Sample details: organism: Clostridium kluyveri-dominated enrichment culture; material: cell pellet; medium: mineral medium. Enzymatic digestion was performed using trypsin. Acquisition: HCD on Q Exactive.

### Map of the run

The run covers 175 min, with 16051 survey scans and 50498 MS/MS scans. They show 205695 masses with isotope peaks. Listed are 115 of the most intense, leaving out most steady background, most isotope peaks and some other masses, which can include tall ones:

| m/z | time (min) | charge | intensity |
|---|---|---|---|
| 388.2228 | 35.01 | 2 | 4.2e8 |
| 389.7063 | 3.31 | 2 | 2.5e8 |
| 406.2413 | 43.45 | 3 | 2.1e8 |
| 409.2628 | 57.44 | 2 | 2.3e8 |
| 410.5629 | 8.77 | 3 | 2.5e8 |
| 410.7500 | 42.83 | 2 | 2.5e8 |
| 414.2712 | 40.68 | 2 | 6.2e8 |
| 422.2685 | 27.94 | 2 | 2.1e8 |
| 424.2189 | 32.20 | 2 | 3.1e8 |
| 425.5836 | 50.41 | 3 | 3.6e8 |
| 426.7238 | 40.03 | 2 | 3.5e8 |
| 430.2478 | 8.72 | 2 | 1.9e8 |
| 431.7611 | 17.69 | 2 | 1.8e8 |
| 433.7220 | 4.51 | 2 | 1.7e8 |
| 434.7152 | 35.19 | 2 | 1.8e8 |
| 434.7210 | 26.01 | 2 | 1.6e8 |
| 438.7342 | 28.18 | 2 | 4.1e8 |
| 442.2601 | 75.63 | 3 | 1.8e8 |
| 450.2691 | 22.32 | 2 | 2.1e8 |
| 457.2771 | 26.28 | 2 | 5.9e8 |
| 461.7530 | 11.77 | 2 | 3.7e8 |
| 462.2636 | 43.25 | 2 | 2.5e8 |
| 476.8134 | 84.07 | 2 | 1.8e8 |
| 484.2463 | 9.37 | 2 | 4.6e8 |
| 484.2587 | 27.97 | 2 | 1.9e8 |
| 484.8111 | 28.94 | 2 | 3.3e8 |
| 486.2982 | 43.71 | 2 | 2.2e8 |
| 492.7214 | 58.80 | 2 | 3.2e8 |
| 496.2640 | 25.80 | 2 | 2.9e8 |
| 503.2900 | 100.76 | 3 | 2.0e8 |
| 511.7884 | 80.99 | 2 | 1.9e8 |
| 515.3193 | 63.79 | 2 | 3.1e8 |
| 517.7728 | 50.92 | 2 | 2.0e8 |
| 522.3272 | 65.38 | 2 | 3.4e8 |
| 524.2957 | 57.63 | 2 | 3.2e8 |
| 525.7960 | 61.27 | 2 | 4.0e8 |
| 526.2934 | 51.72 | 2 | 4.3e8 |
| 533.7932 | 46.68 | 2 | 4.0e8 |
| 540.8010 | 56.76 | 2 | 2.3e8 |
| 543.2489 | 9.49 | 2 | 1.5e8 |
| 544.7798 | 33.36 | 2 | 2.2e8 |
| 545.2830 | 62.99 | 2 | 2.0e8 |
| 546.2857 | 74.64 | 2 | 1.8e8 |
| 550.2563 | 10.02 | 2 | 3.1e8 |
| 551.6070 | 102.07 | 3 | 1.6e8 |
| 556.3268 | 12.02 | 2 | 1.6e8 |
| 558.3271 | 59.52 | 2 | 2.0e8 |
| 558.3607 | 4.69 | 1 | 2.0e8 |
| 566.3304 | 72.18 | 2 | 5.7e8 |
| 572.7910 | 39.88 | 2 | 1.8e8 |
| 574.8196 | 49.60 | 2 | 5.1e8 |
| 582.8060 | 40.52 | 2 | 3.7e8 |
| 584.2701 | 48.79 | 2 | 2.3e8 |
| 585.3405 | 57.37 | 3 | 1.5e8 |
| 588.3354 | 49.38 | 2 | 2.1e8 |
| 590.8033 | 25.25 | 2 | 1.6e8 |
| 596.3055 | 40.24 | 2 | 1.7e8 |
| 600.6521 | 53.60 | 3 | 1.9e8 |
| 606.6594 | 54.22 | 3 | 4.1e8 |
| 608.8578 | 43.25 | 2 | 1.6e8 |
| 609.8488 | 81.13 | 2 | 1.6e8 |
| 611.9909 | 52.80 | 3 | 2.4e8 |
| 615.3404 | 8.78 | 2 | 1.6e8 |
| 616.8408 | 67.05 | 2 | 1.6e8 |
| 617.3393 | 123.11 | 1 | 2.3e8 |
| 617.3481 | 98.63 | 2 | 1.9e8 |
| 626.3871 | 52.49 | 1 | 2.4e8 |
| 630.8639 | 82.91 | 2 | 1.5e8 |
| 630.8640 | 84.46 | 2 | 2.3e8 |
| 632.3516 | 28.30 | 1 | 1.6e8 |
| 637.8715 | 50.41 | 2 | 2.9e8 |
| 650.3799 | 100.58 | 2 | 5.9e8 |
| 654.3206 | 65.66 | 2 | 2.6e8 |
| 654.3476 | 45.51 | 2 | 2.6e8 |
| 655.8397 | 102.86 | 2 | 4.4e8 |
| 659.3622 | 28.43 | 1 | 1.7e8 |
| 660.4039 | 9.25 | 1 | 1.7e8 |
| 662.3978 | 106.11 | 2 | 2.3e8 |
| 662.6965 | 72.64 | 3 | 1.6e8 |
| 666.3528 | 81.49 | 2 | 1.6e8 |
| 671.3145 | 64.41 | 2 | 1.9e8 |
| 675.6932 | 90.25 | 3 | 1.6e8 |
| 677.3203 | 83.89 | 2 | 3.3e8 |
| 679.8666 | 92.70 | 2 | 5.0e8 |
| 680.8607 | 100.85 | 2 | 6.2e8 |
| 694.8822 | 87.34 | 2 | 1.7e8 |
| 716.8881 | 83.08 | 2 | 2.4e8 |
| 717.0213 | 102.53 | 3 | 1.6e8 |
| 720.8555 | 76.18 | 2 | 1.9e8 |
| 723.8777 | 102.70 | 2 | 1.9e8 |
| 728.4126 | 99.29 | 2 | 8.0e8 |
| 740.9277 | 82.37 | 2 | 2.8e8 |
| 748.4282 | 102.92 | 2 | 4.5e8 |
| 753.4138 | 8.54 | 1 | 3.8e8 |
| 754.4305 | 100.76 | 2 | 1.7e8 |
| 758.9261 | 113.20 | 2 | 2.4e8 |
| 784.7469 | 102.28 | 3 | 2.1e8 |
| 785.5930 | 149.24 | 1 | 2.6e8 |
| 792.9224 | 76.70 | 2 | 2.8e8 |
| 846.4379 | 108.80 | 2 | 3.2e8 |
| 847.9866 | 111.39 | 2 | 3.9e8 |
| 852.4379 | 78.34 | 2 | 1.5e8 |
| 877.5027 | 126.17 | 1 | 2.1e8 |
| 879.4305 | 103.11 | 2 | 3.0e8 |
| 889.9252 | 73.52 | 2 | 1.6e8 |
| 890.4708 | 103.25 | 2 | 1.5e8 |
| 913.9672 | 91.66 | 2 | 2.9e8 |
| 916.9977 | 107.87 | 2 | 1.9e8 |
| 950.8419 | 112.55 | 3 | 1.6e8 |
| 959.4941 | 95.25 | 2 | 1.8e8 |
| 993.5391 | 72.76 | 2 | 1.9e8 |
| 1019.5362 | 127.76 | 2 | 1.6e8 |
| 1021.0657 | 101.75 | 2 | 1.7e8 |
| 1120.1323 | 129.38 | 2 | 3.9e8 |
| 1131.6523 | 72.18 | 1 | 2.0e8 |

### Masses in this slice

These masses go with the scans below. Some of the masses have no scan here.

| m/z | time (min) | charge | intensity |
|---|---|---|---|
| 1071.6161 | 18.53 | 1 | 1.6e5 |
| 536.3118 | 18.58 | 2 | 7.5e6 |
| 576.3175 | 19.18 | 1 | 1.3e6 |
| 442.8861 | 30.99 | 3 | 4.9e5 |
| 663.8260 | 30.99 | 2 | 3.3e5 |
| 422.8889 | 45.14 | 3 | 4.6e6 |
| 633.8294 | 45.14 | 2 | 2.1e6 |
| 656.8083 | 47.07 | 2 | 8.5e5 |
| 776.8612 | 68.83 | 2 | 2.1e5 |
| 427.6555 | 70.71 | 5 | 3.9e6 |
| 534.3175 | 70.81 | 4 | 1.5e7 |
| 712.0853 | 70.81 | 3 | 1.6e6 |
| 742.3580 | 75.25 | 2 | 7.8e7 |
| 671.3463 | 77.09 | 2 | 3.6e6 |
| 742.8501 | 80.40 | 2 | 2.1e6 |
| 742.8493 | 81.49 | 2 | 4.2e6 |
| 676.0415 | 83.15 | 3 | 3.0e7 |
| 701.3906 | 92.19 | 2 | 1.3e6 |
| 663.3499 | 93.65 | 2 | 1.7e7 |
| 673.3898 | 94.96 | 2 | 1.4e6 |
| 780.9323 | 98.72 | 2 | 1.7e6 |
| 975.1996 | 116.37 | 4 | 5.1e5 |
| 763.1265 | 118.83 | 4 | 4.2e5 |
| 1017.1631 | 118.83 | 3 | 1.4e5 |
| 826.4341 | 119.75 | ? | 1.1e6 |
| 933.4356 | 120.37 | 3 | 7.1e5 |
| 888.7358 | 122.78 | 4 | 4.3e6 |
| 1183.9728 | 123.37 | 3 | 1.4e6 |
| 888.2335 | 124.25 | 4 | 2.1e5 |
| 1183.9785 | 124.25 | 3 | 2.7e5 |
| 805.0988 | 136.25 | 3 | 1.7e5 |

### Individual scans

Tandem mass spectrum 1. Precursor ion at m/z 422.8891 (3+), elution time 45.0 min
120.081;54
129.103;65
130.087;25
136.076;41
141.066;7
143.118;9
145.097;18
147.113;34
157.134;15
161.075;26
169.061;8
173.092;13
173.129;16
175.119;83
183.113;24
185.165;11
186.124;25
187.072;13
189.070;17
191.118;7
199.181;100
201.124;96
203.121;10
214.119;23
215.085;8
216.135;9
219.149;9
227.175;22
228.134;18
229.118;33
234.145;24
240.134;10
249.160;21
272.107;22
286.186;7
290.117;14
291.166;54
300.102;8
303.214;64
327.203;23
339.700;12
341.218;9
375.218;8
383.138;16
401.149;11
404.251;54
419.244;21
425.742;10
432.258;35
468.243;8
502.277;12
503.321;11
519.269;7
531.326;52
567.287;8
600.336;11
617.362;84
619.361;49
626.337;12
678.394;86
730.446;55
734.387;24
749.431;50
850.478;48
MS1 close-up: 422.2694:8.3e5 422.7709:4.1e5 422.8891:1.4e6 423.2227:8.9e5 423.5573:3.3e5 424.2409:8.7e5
Assignment: VEGMTAFVEKR
Chance of being right: 99%
Other contenders: none
Annotated peaks: 120.081 -> Imm-F | 175.119 -> y(1) | 201.124 -> a(2) | 229.118 -> b(2) | 272.107 -> internal GMT-H2O | 286.186 -> y(2)-NH3 | 290.117 -> internal GMT | 303.214 -> y(2) | 339.700 -> y(5)^2+ | 375.218 -> y(6)^2+ | 425.742 -> y(7)^2+ | 432.258 -> y(3) | 531.326 -> y(4) | 678.394 -> y(5) | 749.431 -> y(6) | 850.478 -> y(7)

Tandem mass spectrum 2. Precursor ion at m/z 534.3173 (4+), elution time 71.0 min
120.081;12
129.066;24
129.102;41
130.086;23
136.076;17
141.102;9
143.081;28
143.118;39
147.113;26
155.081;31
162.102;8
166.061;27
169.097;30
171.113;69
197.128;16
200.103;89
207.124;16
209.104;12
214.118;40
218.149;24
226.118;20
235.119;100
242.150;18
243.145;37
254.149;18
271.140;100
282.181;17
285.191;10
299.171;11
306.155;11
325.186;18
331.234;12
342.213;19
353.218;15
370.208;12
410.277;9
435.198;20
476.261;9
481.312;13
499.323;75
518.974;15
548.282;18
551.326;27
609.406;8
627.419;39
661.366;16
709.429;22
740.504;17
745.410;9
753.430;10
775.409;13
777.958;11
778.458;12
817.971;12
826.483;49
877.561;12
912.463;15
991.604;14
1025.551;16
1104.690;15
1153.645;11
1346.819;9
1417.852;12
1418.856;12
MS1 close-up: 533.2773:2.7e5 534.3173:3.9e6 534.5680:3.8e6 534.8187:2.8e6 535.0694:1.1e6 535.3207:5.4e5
Assignment: IGAAAVPHAEILNHIKPALAK
Chance of being right: 99%
Other contenders: none
Annotated peaks: 129.102 -> y(1)-H2O | 130.086 -> y(1)-NH3 | 143.118 -> a(2) | 147.113 -> y(1) | 171.113 -> b(2) | 200.103 -> internal GAA | 214.118 -> internal AAA | 218.149 -> y(2) | 242.150 -> b(3) | 271.140 -> internal GAAA | 282.181 -> internal PAL | 306.155 -> internal PHA | 331.234 -> y(3) | 353.218 -> internal PALA | 410.277 -> internal IKPA | 435.198 -> internal PHAE | 499.323 -> y(5) | 518.974 -> y(14)^3+ | 548.282 -> internal PHAEI | 551.326 -> y(15)^3+ | 627.419 -> y(6) | 661.366 -> internal PHAEIL | 709.429 -> y(13)^2+ | 740.504 -> y(7) | 745.410 -> b(15)-H2O^2+ | 777.958 -> y(14)^2+ | 778.458 -> y(14)^2+ isotope | 817.971 -> y(15)-NH3^2+ | 826.483 -> y(15)^2+ | 877.561 -> y(8) | 991.604 -> y(9) | 1104.690 -> y(10) | 1346.819 -> y(12) | 1417.852 -> y(13) | 1418.856 -> y(13) isotope

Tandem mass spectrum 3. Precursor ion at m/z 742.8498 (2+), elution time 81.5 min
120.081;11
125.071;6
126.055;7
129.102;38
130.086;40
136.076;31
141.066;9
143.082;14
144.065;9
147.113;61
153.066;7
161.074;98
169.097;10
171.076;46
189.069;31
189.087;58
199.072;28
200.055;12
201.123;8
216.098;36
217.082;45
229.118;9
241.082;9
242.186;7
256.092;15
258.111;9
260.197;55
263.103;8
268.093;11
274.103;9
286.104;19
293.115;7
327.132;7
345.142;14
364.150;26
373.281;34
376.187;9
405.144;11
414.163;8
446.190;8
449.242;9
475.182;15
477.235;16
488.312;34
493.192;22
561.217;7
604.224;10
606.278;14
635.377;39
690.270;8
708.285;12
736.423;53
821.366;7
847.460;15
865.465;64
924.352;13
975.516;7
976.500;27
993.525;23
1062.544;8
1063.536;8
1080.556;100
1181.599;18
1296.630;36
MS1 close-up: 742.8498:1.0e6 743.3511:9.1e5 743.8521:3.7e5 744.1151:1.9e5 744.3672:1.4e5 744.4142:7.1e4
Assignment: GMN(deam)TSQETFDIIK
Chance of being right: 99%
Other contenders: none
Annotated peaks: 120.081 -> Imm-F | 129.102 -> y(1)-H2O | 130.086 -> y(1)-NH3 | 147.113 -> y(1) | 161.074 -> a(2) | 171.076 -> internal TS-H2O | 189.069 -> b(2) | 189.087 -> internal TS | 199.072 -> internal N(deam)T-H2O | 201.123 -> internal DI-CO | 216.098 -> internal SQ | 217.082 -> internal N(deam)T | 229.118 -> internal DI | 242.186 -> y(2)-H2O | 260.197 -> y(2) | 263.103 -> internal FD | 327.132 -> internal SQE-H2O | 345.142 -> internal SQE | 364.150 -> internal TFD | 373.281 -> y(3) | 376.187 -> internal FDI | 405.144 -> b(4) | 446.190 -> internal TSQE | 477.235 -> internal TFDI | 488.312 -> y(4) | 493.192 -> internal ETFD | 635.377 -> y(5) | 736.423 -> y(6) | 847.460 -> y(7)-H2O | 865.465 -> y(7) | 975.516 -> y(8)-H2O | 976.500 -> y(8)-NH3 | 993.525 -> y(8) | 1062.544 -> y(9)-H2O | 1063.536 -> y(9)-NH3 | 1080.556 -> y(9) | 1181.599 -> y(10) | 1296.630 -> y(11)

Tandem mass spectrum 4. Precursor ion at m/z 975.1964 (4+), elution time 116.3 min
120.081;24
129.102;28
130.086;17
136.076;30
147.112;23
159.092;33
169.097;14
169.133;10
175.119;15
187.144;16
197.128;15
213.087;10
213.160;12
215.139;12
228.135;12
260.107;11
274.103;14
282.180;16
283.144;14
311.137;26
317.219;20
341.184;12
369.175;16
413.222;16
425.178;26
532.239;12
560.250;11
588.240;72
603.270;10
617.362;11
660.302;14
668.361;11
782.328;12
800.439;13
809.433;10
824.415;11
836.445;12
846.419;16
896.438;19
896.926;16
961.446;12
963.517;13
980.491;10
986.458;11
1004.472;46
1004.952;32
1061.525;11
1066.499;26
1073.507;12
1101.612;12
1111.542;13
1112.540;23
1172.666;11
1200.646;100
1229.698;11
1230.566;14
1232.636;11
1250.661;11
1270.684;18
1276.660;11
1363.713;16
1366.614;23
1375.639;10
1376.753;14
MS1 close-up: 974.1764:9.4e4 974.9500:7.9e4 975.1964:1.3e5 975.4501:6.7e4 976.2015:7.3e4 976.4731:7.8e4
Assignment: DGSWDDGKLVEDN(deam)MLTISEGSPALHYGQQC(cam)FEGLK
Chance of being right: 65%
Other contenders: DGSWDDGKLVEDNMLTISEGSPALHYGQQC(cam)FEGLK with an M+1 precursor (25%)
Deamidation and a 13C precursor both add about 1 Da.
Annotated peaks (best match): 120.081 -> Imm-F | 129.102 -> y(1)-H2O | 130.086 -> y(1)-NH3 | 136.076 -> Imm-Y | 147.112 -> y(1) | 159.092 -> Imm-W | 317.219 -> y(3) | 782.328 -> b(14)^2+ | 824.415 -> y(14)^2+ | 896.438 -> y(16)^2+ | 1004.472 -> y(18)^2+ | 1066.499 -> y(9) | 1073.507 -> b(10) | 1111.542 -> y(20)^2+ | 1366.614 -> y(11)

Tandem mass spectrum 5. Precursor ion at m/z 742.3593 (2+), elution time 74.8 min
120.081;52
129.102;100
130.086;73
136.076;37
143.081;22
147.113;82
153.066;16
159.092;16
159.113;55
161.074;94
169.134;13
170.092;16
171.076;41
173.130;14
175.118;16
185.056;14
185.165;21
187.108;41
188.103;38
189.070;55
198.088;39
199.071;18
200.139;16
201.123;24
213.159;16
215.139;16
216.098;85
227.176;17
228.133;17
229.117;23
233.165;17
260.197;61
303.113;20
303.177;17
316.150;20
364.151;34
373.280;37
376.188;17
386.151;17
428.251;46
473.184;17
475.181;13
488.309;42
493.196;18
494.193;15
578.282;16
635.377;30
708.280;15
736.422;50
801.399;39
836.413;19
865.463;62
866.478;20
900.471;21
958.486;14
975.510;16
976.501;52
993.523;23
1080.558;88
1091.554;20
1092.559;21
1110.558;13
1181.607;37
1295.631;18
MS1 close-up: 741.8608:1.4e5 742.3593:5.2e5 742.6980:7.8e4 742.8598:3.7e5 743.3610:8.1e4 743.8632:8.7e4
Relative to scan 3, this peptide measures about 0.98 Da lighter. The peaks in common include that scan's y(3), y(4), y(5), y(6), y(7), y(8), y(9) and y(10).
Assignment: GMNTSQETFDIIK
Chance of being right: 99%
Other contenders: none
Annotated peaks: 120.081 -> Imm-F | 129.102 -> y(1)-H2O | 130.086 -> y(1)-NH3 | 147.113 -> y(1) | 161.074 -> a(2) | 188.103 -> internal NT-CO | 189.070 -> b(2) | 198.088 -> internal NT-H2O | 201.123 -> internal DI-CO | 216.098 -> internal NT | 227.176 -> internal II | 229.117 -> internal DI | 260.197 -> y(2) | 303.113 -> b(3) | 364.151 -> internal TFD | 373.280 -> y(3) | 376.188 -> internal FDI | 386.151 -> b(4)-H2O | 473.184 -> b(5)-H2O | 488.309 -> y(4) | 493.196 -> internal ETFD | 635.377 -> y(5) | 736.422 -> y(6) | 865.463 -> y(7) | 975.510 -> y(8)-H2O | 976.501 -> y(8)-NH3 | 993.523 -> y(8) | 1080.558 -> y(9) | 1181.607 -> y(10)

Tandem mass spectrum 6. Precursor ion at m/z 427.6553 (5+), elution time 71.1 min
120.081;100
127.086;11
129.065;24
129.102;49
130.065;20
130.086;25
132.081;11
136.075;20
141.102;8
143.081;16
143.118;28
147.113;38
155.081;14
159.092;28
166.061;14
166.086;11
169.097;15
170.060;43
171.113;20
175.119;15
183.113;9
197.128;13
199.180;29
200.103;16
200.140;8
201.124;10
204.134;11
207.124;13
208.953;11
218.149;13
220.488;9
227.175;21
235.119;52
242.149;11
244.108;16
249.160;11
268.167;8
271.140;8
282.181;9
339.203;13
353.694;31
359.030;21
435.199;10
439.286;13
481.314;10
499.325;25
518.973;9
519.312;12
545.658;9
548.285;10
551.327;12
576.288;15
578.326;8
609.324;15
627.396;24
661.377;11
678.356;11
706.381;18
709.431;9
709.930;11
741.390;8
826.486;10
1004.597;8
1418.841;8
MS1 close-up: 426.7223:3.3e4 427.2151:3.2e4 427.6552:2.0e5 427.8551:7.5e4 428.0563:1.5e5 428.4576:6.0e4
The same neutral mass as scan 2, at another charge and at about the same time. Shared peaks include scan 2's b(3), y(1), y(2), y(5), y(13)^2+, y(14)^3+, y(15)^2+ and y(15)^3+.
Assignment: IGAAAVPHAEILNHIKPALAK
Chance of being right: 99%
Other contenders: none
Annotated peaks: 129.102 -> y(1)-H2O | 130.086 -> y(1)-NH3 | 143.118 -> a(2) | 147.113 -> y(1) | 171.113 -> b(2) | 200.103 -> internal GAA | 200.140 -> y(2)-H2O | 201.124 -> y(2)-NH3 | 218.149 -> y(2) | 242.149 -> b(3) | 268.167 -> internal AVP | 271.140 -> internal GAAA | 282.181 -> internal PAL | 339.203 -> internal AAVP | 435.199 -> internal PHAE | 439.286 -> y(8)^2+ | 499.325 -> y(5) | 518.973 -> y(14)^3+ | 519.312 -> y(14)^3+ isotope | 548.285 -> internal PHAEI | 551.327 -> y(15)^3+ | 578.326 -> b(17)^3+ | 709.431 -> y(13)^2+ | 709.930 -> y(13)^2+ isotope | 826.486 -> y(15)^2+

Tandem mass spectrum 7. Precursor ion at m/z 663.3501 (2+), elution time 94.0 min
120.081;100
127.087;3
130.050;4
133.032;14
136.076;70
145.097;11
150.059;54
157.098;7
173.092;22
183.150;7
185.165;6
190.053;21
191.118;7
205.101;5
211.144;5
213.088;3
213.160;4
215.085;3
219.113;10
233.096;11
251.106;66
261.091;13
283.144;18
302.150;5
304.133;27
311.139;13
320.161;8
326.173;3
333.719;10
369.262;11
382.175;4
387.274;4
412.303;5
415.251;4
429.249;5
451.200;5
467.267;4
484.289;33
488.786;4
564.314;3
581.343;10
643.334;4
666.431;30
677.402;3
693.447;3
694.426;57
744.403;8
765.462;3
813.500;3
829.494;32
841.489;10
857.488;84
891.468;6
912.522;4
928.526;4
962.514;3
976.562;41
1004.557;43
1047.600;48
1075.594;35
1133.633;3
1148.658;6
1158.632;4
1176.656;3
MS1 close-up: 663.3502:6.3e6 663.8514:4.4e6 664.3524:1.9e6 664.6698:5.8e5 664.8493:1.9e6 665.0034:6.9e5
Assignment: IVRDPIYFATM
Chance of being right: 99%
Other contenders: none
Annotated peaks: 120.081 -> Imm-F | 136.076 -> Imm-Y | 145.097 -> internal AT-CO | 150.059 -> y(1) | 173.092 -> internal AT | 183.150 -> internal PI-CO | 185.165 -> a(2) | 191.118 -> internal FA-CO | 211.144 -> internal PI | 213.088 -> internal DP | 213.160 -> b(2) | 219.113 -> internal FA | 233.096 -> y(2)-H2O | 251.106 -> y(2) | 283.144 -> internal YF-CO | 302.150 -> internal FAT-H2O | 304.133 -> y(3)-H2O | 311.139 -> internal YF | 320.161 -> internal FAT | 326.173 -> internal DPI | 369.262 -> b(3) | 382.175 -> internal YFA | 429.249 -> b(7)^2+ | 451.200 -> y(4)-H2O | 467.267 -> b(4)-NH3 | 484.289 -> b(4) | 564.314 -> b(5)-NH3 | 581.343 -> b(5) | 666.431 -> a(6) | 677.402 -> b(6)-NH3 | 694.426 -> b(6) | 829.494 -> a(7) | 857.488 -> b(7) | 976.562 -> a(8) | 1004.557 -> b(8) | 1047.600 -> a(9) | 1075.594 -> b(9) | 1158.632 -> b(10)-H2O

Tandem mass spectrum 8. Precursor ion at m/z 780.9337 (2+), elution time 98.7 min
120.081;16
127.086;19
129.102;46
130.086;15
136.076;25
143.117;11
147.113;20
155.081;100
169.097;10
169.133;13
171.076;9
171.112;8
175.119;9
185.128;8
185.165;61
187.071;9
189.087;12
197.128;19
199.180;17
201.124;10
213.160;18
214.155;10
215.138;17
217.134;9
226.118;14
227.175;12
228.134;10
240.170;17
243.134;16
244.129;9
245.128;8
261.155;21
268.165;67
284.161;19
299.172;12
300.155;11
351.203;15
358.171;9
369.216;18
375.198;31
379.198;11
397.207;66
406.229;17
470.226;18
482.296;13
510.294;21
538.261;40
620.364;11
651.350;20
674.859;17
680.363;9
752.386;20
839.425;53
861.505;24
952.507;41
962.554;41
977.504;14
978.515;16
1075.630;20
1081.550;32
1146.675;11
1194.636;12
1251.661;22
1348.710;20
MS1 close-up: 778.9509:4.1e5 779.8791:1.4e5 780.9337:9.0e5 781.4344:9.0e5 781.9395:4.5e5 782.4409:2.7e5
Assignment: VIPGLELSTLYNNK
Chance of being right: 99%
Other contenders: none
Annotated peaks: 129.102 -> y(1)-H2O | 130.086 -> y(1)-NH3 | 136.076 -> Imm-Y | 147.113 -> y(1) | 185.165 -> a(2) | 213.160 -> b(2) | 244.129 -> y(2)-NH3 | 261.155 -> y(2) | 268.165 -> internal IPG | 300.155 -> internal GLE | 358.171 -> y(3)-NH3 | 375.198 -> y(3) | 397.207 -> internal PGLE | 510.294 -> internal PGLEL | 538.261 -> y(4) | 651.350 -> y(5) | 674.859 -> y(12)^2+ | 752.386 -> y(6) | 839.425 -> y(7) | 952.507 -> y(8) | 1081.550 -> y(9) | 1194.636 -> y(10) | 1251.661 -> y(11) | 1348.710 -> y(12)

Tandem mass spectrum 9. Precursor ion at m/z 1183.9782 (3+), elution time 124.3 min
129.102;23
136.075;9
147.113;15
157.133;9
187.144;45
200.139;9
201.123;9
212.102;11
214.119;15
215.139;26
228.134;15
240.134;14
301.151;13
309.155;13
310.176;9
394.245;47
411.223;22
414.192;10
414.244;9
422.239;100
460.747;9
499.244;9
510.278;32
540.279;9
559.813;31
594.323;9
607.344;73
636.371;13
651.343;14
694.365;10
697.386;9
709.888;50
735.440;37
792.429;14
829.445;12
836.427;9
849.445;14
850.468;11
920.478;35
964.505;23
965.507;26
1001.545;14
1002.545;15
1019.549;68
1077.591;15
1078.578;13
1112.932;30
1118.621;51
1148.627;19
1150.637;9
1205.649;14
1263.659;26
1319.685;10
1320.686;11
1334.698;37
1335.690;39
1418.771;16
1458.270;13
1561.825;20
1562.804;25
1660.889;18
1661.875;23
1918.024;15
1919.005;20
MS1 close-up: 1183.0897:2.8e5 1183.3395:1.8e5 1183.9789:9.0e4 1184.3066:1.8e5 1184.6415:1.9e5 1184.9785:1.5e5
Assignment: TIPPGGIPSSVGAVVSNVGTVVNIADAINDKPVTYK
Chance of being right: 90%
Other contenders: none
Annotated peaks: 129.102 -> y(1)-H2O | 136.075 -> Imm-Y | 147.113 -> y(1) | 187.144 -> a(2) | 212.102 -> internal PGG | 215.139 -> b(2) | 228.134 -> internal GGI | 301.151 -> internal VSN | 309.155 -> internal PPGG | 310.176 -> y(2) | 411.223 -> y(3) | 422.239 -> internal PPGGI | 607.344 -> y(5) | 636.371 -> b(7) | 735.440 -> y(6) | 850.468 -> y(7) | 964.505 -> y(8) | 965.507 -> y(8) isotope | 1077.591 -> y(9) | 1148.627 -> y(10) | 1263.659 -> y(11) | 1334.698 -> y(12) | 1335.690 -> y(12) isotope | 1561.825 -> y(14) | 1660.889 -> y(15) | 1918.024 -> y(18)

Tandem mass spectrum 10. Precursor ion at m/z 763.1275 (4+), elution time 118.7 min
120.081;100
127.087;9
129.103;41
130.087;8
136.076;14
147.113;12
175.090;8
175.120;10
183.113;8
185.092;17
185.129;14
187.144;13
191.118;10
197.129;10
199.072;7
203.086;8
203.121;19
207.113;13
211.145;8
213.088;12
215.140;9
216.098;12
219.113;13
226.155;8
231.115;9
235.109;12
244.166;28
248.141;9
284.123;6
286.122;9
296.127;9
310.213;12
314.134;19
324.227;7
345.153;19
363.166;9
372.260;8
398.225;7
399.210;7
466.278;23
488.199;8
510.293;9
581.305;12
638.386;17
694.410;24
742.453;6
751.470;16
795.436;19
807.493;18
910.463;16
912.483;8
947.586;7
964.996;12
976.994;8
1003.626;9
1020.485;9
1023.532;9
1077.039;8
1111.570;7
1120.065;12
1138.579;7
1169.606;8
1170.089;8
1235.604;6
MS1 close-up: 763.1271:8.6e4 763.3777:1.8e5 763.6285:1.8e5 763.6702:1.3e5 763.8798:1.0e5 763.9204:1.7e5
Assignment: FSQFAMVSAEEALKDSGLDLDTLDKYR
Chance of being right: 90%
Other contenders: none
Annotated peaks: 120.081 -> Imm-F | 136.076 -> Imm-Y | 175.120 -> y(1) | 207.113 -> a(2) | 235.109 -> b(2) | 345.153 -> b(3)-H2O | 363.166 -> b(3) | 398.225 -> y(6)^2+ | 466.278 -> y(3) | 581.305 -> y(4) | 795.436 -> y(6) | 910.463 -> y(7) | 1120.065 -> y(20)^2+ | 1138.579 -> y(9) | 1169.606 -> y(21)^2+

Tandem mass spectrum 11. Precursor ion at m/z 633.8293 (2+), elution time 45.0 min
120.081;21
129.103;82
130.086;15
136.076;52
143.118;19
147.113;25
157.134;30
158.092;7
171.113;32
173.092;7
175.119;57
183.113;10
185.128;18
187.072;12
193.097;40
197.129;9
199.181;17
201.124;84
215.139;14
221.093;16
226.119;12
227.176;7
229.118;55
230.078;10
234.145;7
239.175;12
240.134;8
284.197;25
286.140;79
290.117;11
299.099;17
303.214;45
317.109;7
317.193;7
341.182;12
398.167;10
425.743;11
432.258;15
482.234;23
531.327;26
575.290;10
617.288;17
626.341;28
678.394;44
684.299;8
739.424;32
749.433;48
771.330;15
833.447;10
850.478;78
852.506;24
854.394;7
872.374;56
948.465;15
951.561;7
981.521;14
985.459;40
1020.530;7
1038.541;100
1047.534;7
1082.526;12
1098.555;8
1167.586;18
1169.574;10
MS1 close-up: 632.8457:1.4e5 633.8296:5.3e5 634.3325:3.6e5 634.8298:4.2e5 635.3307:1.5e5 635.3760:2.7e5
The same neutral mass as scan 1, in a different charge state and at about the same time. Shared peaks include that scan's y(1), y(2), y(3), y(4), y(5), y(6), y(7) and y(7)^2+.
Assignment: VEGMTAFVEKR
Chance of being right: 99%
Other contenders: none
Annotated peaks: 120.081 -> Imm-F | 158.092 -> y(1)-NH3 | 173.092 -> internal TA | 175.119 -> y(1) | 187.072 -> internal EG | 201.124 -> a(2) | 229.118 -> b(2) | 286.140 -> b(3) | 290.117 -> internal GMT | 303.214 -> y(2) | 425.743 -> y(7)^2+ | 432.258 -> y(3) | 531.327 -> y(4) | 575.290 -> y(10)-H2O^2+ | 678.394 -> y(5) | 749.433 -> y(6) | 833.447 -> y(7)-NH3 | 850.478 -> y(7) | 981.521 -> y(8) | 1020.530 -> y(9)-H2O | 1038.541 -> y(9) | 1167.586 -> y(10)

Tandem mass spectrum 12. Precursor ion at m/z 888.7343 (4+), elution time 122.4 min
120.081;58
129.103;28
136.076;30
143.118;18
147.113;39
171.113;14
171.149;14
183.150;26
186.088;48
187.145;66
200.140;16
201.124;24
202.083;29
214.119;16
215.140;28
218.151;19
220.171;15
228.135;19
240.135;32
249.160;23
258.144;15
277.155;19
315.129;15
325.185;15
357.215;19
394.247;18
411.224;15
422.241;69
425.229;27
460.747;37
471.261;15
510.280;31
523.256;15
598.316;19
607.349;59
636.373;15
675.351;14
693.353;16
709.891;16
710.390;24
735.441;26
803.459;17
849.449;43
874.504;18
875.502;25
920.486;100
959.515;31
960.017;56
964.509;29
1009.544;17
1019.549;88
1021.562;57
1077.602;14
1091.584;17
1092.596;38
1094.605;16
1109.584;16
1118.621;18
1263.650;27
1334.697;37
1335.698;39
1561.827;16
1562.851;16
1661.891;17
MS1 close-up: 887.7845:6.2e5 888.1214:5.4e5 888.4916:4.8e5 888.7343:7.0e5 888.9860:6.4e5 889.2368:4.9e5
Assignment: TIPPGGIPSSVGAVVSNVGTVVNIADAINDKPVTYK with an M+2 precursor
Chance of being right: 85%
Other contenders: none
Annotated peaks: 129.103 -> y(1)-H2O | 136.076 -> Imm-Y | 147.113 -> y(1) | 187.145 -> a(2) | 215.140 -> b(2) | 228.135 -> internal GGI | 240.135 -> internal VGT-H2O | 258.144 -> internal VGT | 325.185 -> internal PGGI | 357.215 -> internal AVVS | 411.224 -> y(3) | 422.241 -> internal PPGGI | 607.349 -> y(5) | 636.373 -> b(7) | 735.441 -> y(6) | 959.515 -> y(18)^2+ | 960.017 -> y(18)^2+ isotope | 964.509 -> y(8) | 1077.602 -> y(9) | 1109.584 -> y(21)^2+ | 1263.650 -> y(11) | 1334.697 -> y(12) | 1335.698 -> y(12) isotope | 1561.827 -> y(14) | 1562.851 -> y(32)-NH3^2+

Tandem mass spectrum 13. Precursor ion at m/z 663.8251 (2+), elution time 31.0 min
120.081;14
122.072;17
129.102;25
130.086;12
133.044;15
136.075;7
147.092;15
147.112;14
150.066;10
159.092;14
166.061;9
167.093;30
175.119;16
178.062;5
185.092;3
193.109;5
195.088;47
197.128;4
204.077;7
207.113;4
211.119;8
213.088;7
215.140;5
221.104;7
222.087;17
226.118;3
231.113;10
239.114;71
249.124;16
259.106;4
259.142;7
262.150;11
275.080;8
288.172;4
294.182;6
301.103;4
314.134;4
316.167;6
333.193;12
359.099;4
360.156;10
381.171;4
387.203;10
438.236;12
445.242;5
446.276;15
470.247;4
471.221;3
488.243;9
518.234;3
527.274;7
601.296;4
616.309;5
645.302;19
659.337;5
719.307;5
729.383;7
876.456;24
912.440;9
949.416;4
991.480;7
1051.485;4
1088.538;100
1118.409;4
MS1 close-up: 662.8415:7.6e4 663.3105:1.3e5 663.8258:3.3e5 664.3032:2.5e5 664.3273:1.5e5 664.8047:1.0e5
Assignment: THPDFIQPESR
Chance of being right: 99%
Other contenders: none
Annotated peaks: 120.081 -> Imm-F | 175.119 -> y(1) | 211.119 -> a(2) | 221.104 -> b(2)-H2O | 239.114 -> b(2) | 262.150 -> y(2) | 314.134 -> internal PES | 360.156 -> internal PDF | 471.221 -> y(4)-NH3 | 488.243 -> y(4) | 601.296 -> internal PDFIQ | 616.309 -> y(5) | 729.383 -> y(6) | 876.456 -> y(7) | 991.480 -> y(8) | 1088.538 -> y(9)

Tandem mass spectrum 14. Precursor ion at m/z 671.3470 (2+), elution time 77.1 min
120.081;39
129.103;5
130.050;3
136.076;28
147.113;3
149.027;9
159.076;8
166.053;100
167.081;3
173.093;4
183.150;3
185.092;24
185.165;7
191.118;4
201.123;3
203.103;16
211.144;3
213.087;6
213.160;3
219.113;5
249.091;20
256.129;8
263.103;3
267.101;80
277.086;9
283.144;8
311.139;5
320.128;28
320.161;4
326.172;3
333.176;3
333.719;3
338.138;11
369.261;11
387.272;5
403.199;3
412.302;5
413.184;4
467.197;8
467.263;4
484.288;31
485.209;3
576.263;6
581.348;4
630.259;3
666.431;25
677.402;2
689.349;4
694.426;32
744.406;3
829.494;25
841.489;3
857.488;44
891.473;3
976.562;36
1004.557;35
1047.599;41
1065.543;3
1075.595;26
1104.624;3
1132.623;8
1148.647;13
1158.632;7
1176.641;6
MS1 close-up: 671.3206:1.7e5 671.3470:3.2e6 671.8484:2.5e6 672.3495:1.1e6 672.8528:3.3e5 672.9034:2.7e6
Against scan 7, the neutral mass is about 15.99 Da heavier. Shared peaks include that scan's b(2), b(3), b(4), b(6), b(7), b(8) and b(9). Moved by the same mass: that scan's y(1) to 166.053, y(2) to 267.101.
Assignment: IVRDPIYFATM(ox)
Chance of being right: 99%
Other contenders: none
Annotated peaks: 120.081 -> Imm-F | 136.076 -> Imm-Y | 166.053 -> y(1) | 173.093 -> internal AT | 183.150 -> internal PI-CO | 185.092 -> internal DP-CO | 185.165 -> a(2) | 191.118 -> internal FA-CO | 203.103 -> y(2)-CH4SO | 211.144 -> internal PI | 213.087 -> internal DP | 213.160 -> b(2) | 219.113 -> internal FA | 249.091 -> y(2)-H2O | 267.101 -> y(2) | 283.144 -> internal YF-CO | 311.139 -> internal YF | 320.128 -> y(3)-H2O | 320.161 -> internal FAT | 326.172 -> internal DPI | 338.138 -> y(3) | 369.261 -> b(3) | 467.197 -> y(4)-H2O | 467.263 -> b(4)-NH3 | 484.288 -> b(4) | 485.209 -> y(4) | 630.259 -> y(5)-H2O | 666.431 -> a(6) | 677.402 -> b(6)-NH3 | 694.426 -> b(6) | 829.494 -> a(7) | 857.488 -> b(7) | 976.562 -> a(8) | 1004.557 -> b(8) | 1047.599 -> a(9) | 1065.543 -> y(9)-CH4SO | 1075.595 -> b(9) | 1148.647 -> a(10) | 1158.632 -> b(10)-H2O | 1176.641 -> b(10)

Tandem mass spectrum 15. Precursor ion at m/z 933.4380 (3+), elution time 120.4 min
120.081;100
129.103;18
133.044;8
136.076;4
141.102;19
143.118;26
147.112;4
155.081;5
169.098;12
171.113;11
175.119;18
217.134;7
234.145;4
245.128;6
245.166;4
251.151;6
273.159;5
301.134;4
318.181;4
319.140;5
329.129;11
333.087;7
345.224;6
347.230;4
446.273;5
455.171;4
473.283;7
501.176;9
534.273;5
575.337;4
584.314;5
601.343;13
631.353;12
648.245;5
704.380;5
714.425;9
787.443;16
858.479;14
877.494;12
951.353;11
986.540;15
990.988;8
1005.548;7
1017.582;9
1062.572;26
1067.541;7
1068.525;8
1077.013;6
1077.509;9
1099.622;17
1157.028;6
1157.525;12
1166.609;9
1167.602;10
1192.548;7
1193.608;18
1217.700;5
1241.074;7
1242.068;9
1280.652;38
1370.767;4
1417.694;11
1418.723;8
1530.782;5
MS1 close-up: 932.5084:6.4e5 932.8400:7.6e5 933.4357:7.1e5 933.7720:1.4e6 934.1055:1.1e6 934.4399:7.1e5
Assignment: GIFPAC(cam)GDFSTDLHSMGQYIQQGLR
Chance of being right: 99%
Other contenders: none
Annotated peaks: 120.081 -> Imm-F | 133.044 -> Imm-C(cam) | 136.076 -> Imm-Y | 141.102 -> internal PA-CO | 143.118 -> a(2) | 169.098 -> internal PA | 171.113 -> b(2) | 175.119 -> y(1) | 217.134 -> internal FP-CO | 245.128 -> internal FP | 251.151 -> internal LH | 318.181 -> b(3) | 329.129 -> internal PAC(cam) | 333.087 -> internal C(cam)GD | 345.224 -> y(3) | 473.283 -> y(4) | 501.176 -> internal PAC(cam)GD | 584.314 -> y(5)-NH3 | 601.343 -> y(5) | 648.245 -> internal PAC(cam)GDF | 714.425 -> y(6) | 877.494 -> y(7) | 990.988 -> y(17)^2+ | 1005.548 -> y(8) | 1062.572 -> y(9) | 1077.013 -> y(19)^2+ | 1077.509 -> y(19)^2+ isotope | 1157.028 -> y(20)^2+ | 1157.525 -> y(20)^2+ isotope | 1192.548 -> y(21)^2+ | 1193.608 -> y(10) | 1241.074 -> y(22)^2+ | 1280.652 -> y(11) | 1417.694 -> y(12) | 1530.782 -> y(13)

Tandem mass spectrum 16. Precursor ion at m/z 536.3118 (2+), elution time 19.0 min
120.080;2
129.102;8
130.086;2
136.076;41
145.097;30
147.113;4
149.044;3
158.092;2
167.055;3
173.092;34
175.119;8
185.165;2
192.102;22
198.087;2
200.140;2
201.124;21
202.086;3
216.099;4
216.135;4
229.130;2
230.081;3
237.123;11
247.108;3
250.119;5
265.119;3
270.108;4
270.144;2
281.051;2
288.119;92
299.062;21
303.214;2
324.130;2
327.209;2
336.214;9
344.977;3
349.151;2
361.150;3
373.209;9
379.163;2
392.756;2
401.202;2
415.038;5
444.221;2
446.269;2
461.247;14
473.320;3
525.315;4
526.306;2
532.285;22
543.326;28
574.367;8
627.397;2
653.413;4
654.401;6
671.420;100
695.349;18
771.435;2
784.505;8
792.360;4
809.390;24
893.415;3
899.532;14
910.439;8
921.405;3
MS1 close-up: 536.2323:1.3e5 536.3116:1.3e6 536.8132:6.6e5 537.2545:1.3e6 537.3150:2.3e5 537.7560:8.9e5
Assignment: TADIPTAVRK
Chance of being right: 99%
Other contenders: none
Annotated peaks: 129.102 -> y(1)-H2O | 130.086 -> y(1)-NH3 | 145.097 -> a(2) | 147.113 -> y(1) | 173.092 -> b(2) | 270.108 -> b(3)-H2O | 270.144 -> internal PTA | 288.119 -> b(3) | 303.214 -> y(2) | 327.209 -> y(6)-H2O^2+ | 336.214 -> y(6)^2+ | 373.209 -> a(4) | 392.756 -> y(7)^2+ | 401.202 -> b(4) | 473.320 -> y(4) | 525.315 -> internal PTAVR | 574.367 -> y(5) | 653.413 -> y(6)-H2O | 671.420 -> y(6) | 784.505 -> y(7) | 899.532 -> y(8)

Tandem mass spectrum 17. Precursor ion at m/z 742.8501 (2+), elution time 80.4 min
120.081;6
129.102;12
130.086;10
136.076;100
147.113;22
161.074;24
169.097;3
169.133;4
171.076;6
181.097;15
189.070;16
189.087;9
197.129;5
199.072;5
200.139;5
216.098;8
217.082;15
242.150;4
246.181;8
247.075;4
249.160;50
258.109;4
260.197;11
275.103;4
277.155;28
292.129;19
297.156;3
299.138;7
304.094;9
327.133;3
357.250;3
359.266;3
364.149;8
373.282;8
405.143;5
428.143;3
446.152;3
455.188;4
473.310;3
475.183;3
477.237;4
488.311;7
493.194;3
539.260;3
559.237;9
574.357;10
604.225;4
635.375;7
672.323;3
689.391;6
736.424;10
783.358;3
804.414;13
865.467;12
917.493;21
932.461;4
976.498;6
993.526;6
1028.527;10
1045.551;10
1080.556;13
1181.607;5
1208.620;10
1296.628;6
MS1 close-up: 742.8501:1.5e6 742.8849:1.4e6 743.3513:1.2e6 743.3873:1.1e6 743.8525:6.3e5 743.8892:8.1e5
Same precursor as scan 3. The peaks in common include scan 3's y(4), y(5), y(6), y(7), y(8), y(9), y(10) and y(11).
Assignment: GMN(deam)TSQETFDIIK
Chance of being right: 99%
Other contenders: none
Annotated peaks: 120.081 -> Imm-F | 129.102 -> y(1)-H2O | 130.086 -> y(1)-NH3 | 147.113 -> y(1) | 161.074 -> a(2) | 189.070 -> b(2) | 260.197 -> y(2) | 304.094 -> b(3) | 364.149 -> internal TFD | 373.282 -> y(3) | 405.143 -> b(4) | 477.237 -> internal TFDI | 488.311 -> y(4) | 493.194 -> internal ETFD | 635.375 -> y(5) | 736.424 -> y(6) | 865.467 -> y(7) | 976.498 -> y(8)-NH3 | 993.526 -> y(8) | 1080.556 -> y(9) | 1181.607 -> y(10) | 1296.628 -> y(11)

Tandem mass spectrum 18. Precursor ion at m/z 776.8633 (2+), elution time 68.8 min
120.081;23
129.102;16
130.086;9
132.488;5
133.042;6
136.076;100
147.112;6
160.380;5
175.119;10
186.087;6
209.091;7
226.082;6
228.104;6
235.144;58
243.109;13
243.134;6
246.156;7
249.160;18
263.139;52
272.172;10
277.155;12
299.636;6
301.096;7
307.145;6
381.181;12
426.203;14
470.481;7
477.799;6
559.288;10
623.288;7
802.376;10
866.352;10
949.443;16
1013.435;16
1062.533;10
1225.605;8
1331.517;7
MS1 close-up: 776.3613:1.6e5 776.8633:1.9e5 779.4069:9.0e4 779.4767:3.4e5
Assignment: YVYLFNEGNASM(ox)K with an M+1 precursor
Chance of being right: 99%
Other contenders: none
Annotated peaks: 120.081 -> Imm-F | 129.102 -> y(1)-H2O | 130.086 -> y(1)-NH3 | 136.076 -> Imm-Y | 147.112 -> y(1) | 186.087 -> internal NA | 235.144 -> a(2) | 243.109 -> internal GNA | 249.160 -> internal YL-CO | 263.139 -> b(2) | 277.155 -> internal YL | 381.181 -> y(3) | 426.203 -> b(3) | 623.288 -> y(6) | 949.443 -> y(9)-CH4SO | 1013.435 -> y(9)

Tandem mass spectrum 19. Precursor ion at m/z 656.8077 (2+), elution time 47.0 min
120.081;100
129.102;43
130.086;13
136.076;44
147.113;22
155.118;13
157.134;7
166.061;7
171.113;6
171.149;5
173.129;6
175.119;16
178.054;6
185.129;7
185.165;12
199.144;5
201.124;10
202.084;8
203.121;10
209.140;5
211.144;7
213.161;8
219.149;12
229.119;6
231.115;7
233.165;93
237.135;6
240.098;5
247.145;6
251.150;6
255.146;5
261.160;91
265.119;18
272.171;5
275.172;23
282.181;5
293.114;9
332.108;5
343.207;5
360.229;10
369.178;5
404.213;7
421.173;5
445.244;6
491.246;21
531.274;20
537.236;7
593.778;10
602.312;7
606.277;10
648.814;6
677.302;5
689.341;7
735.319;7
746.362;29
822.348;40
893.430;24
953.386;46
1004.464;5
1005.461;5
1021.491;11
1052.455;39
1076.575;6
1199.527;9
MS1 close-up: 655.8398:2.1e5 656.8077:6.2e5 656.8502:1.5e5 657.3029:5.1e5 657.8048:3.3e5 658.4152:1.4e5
Assignment: IFVMSEDSEGAK
Chance of being right: 99%
Other contenders: none
Annotated peaks: 120.081 -> Imm-F | 129.102 -> y(1)-H2O | 130.086 -> y(1)-NH3 | 147.113 -> y(1) | 201.124 -> y(2)-NH3 | 203.121 -> internal VM-CO | 219.149 -> internal FV-CO | 231.115 -> internal VM | 233.165 -> a(2) | 247.145 -> internal FV | 261.160 -> b(2) | 275.172 -> y(3) | 332.108 -> internal SED | 360.229 -> b(3) | 404.213 -> y(4) | 491.246 -> y(5) | 606.277 -> y(6) | 735.319 -> y(7) | 822.348 -> y(8) | 953.386 -> y(9) | 1052.455 -> y(10) | 1199.527 -> y(11)

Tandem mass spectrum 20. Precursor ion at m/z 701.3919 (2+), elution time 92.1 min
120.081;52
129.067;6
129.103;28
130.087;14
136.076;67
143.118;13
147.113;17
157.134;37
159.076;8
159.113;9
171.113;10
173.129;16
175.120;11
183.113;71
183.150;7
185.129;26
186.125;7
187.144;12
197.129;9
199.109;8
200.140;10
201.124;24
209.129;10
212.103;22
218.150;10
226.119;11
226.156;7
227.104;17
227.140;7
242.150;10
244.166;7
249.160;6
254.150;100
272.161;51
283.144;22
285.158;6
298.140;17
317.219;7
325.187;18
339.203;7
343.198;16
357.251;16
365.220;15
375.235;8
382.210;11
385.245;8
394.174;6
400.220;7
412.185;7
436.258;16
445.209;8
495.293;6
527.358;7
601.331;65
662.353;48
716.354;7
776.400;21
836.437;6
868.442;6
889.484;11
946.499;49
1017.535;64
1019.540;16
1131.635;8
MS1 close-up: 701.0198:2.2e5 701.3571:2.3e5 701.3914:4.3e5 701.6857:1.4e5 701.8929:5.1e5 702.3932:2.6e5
Assignment: LSAIAGINPEAFAK
Chance of being right: 99%
Other contenders: none
Annotated peaks: 120.081 -> Imm-F | 129.067 -> internal AG | 129.103 -> y(1)-H2O | 130.087 -> y(1)-NH3 | 143.118 -> internal GI-CO | 147.113 -> y(1) | 157.134 -> internal AI-CO | 159.076 -> internal SA | 171.113 -> internal GI | 173.129 -> a(2) | 183.113 -> b(2)-H2O | 185.129 -> internal AI | 199.109 -> internal PE-CO | 200.140 -> y(2)-H2O | 201.124 -> b(2) | 212.103 -> internal NP | 218.150 -> y(2) | 227.104 -> internal PE | 242.150 -> internal IAG | 244.166 -> a(3) | 254.150 -> b(3)-H2O | 272.161 -> b(3) | 285.158 -> internal GIN | 298.140 -> internal PEA | 325.187 -> internal INP | 343.198 -> internal SAIA | 357.251 -> a(4) | 365.220 -> y(3) | 382.210 -> internal GINP | 385.245 -> b(4) | 412.185 -> internal NPEA | 436.258 -> y(4) | 445.209 -> internal PEAF | 495.293 -> b(6)-H2O | 601.331 -> y(12)^2+ | 662.353 -> y(6) | 776.400 -> y(7) | 889.484 -> y(8) | 946.499 -> y(9) | 1017.535 -> y(10) | 1019.540 -> b(11)-H2O

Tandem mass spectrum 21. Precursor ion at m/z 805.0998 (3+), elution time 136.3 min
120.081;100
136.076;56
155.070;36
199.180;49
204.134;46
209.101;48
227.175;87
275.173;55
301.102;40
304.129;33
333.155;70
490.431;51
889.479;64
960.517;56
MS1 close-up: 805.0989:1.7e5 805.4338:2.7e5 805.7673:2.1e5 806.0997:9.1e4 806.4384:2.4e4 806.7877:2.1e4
Assignment: LILPNEAISSLGNMAAIADMLAGK
Chance of being right: 60%
Other contenders: none
Annotated peaks: 199.180 -> a(2) | 204.134 -> y(2) | 227.175 -> b(2) | 275.173 -> y(3) | 889.479 -> y(9) | 960.517 -> y(10)

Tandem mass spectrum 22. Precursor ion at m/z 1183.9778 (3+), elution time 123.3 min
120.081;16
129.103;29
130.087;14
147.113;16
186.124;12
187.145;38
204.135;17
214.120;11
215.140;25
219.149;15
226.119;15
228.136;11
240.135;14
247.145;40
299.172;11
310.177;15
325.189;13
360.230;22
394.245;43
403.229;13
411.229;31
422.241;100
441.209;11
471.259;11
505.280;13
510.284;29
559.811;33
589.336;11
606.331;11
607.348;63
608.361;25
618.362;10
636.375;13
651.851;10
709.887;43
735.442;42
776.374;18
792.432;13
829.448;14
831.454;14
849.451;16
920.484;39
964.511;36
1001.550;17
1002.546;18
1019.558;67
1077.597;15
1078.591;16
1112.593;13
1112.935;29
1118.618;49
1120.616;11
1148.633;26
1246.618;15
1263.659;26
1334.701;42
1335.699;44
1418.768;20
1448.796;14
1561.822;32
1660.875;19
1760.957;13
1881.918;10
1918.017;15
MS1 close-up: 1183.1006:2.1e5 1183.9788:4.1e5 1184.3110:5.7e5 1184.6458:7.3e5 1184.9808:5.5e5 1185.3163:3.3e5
Same precursor as scan 9. Shared peaks include scan 9's y(8), y(9), y(10), y(11), y(12), y(14), y(15) and y(18).
Assignment: TIPPGGIPSSVGAVVSNVGTVVNIADAINDKPVTYK
Chance of being right: 90%
Other contenders: none
Annotated peaks: 129.103 -> y(1)-H2O | 130.087 -> y(1)-NH3 | 147.113 -> y(1) | 187.145 -> a(2) | 215.140 -> b(2) | 228.136 -> internal GGI | 299.172 -> internal NIA | 310.177 -> y(2) | 325.189 -> internal PGGI | 411.229 -> y(3) | 422.241 -> internal PPGGI | 471.259 -> internal INDK | 505.280 -> b(6)-H2O | 589.336 -> y(5)-H2O | 607.348 -> y(5) | 618.362 -> b(7)-H2O | 636.375 -> b(7) | 735.442 -> y(6) | 964.511 -> y(8) | 1077.597 -> y(9) | 1078.591 -> y(9) isotope | 1148.633 -> y(10) | 1246.618 -> y(11)-NH3 | 1263.659 -> y(11) | 1334.701 -> y(12) | 1335.699 -> y(12) isotope | 1448.796 -> y(29)-H2O^2+ | 1561.822 -> y(14) | 1660.875 -> y(15) | 1918.017 -> y(18)

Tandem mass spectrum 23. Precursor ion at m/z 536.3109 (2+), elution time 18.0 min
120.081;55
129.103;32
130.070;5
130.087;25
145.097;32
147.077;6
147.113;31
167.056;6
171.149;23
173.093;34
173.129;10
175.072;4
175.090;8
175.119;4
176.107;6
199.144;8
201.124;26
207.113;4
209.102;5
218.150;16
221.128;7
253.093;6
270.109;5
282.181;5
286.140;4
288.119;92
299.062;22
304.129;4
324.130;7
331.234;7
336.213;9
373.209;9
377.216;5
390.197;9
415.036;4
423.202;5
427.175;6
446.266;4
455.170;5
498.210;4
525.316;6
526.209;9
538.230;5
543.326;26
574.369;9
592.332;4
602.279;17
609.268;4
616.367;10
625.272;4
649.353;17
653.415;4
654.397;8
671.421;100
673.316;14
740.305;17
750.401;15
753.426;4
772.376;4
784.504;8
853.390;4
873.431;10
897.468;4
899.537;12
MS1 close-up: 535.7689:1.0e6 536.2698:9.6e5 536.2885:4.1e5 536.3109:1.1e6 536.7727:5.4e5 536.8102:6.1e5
Same precursor as scan 16. Shared peaks include that scan's b(2), b(3), y(1), y(5), y(6), y(6)^2+, y(7) and y(8).
Assignment: TADIPTAVRK
Chance of being right: 99%
Other contenders: none
Annotated peaks: 129.103 -> y(1)-H2O | 130.087 -> y(1)-NH3 | 145.097 -> a(2) | 147.113 -> y(1) | 173.093 -> b(2) | 270.109 -> b(3)-H2O | 288.119 -> b(3) | 336.213 -> y(6)^2+ | 525.316 -> internal PTAVR | 574.369 -> y(5) | 653.415 -> y(6)-H2O | 654.397 -> y(6)-NH3 | 671.421 -> y(6) | 784.504 -> y(7) | 899.537 -> y(8)

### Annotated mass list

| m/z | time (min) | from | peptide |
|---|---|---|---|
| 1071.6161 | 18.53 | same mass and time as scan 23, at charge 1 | TADIPTAVRK |
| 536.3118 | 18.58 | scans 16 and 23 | TADIPTAVRK |
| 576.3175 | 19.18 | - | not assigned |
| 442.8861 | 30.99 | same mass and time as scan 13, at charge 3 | THPDFIQPESR |
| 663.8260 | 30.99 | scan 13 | THPDFIQPESR |
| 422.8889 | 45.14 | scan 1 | VEGMTAFVEKR |
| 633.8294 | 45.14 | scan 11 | VEGMTAFVEKR |
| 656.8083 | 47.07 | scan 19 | IFVMSEDSEGAK |
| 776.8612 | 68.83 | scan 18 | YVYLFNEGNASM(ox)K with an M+1 precursor |
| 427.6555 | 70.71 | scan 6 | IGAAAVPHAEILNHIKPALAK |
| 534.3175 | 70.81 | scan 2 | IGAAAVPHAEILNHIKPALAK |
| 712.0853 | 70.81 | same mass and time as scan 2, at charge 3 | IGAAAVPHAEILNHIKPALAK |
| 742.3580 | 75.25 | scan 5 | GMNTSQETFDIIK |
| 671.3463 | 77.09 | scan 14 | IVRDPIYFATM(ox) |
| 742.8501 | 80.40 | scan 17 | GMN(deam)TSQETFDIIK |
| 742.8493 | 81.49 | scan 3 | GMN(deam)TSQETFDIIK |
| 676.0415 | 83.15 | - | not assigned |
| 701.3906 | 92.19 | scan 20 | LSAIAGINPEAFAK |
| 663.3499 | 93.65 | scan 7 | IVRDPIYFATM |
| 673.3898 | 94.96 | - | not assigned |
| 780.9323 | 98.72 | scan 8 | VIPGLELSTLYNNK |
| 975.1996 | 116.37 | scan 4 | DGSWDDGKLVEDN(deam)MLTISEGSPALHYGQQC(cam)FEGLK (uncertain) |
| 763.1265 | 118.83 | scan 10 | FSQFAMVSAEEALKDSGLDLDTLDKYR |
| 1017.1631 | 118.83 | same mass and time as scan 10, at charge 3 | FSQFAMVSAEEALKDSGLDLDTLDKYR |
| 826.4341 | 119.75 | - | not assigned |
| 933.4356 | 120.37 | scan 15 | GIFPAC(cam)GDFSTDLHSMGQYIQQGLR |
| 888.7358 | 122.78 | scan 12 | TIPPGGIPSSVGAVVSNVGTVVNIADAINDKPVTYK with an M+2 precursor |
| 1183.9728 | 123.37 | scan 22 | TIPPGGIPSSVGAVVSNVGTVVNIADAINDKPVTYK |
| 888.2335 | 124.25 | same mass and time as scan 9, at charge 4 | TIPPGGIPSSVGAVVSNVGTVVNIADAINDKPVTYK |
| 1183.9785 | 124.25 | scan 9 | TIPPGGIPSSVGAVVSNVGTVVNIADAINDKPVTYK |
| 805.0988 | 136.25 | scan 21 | LILPNEAISSLGNMAAIADMLAGK (uncertain) |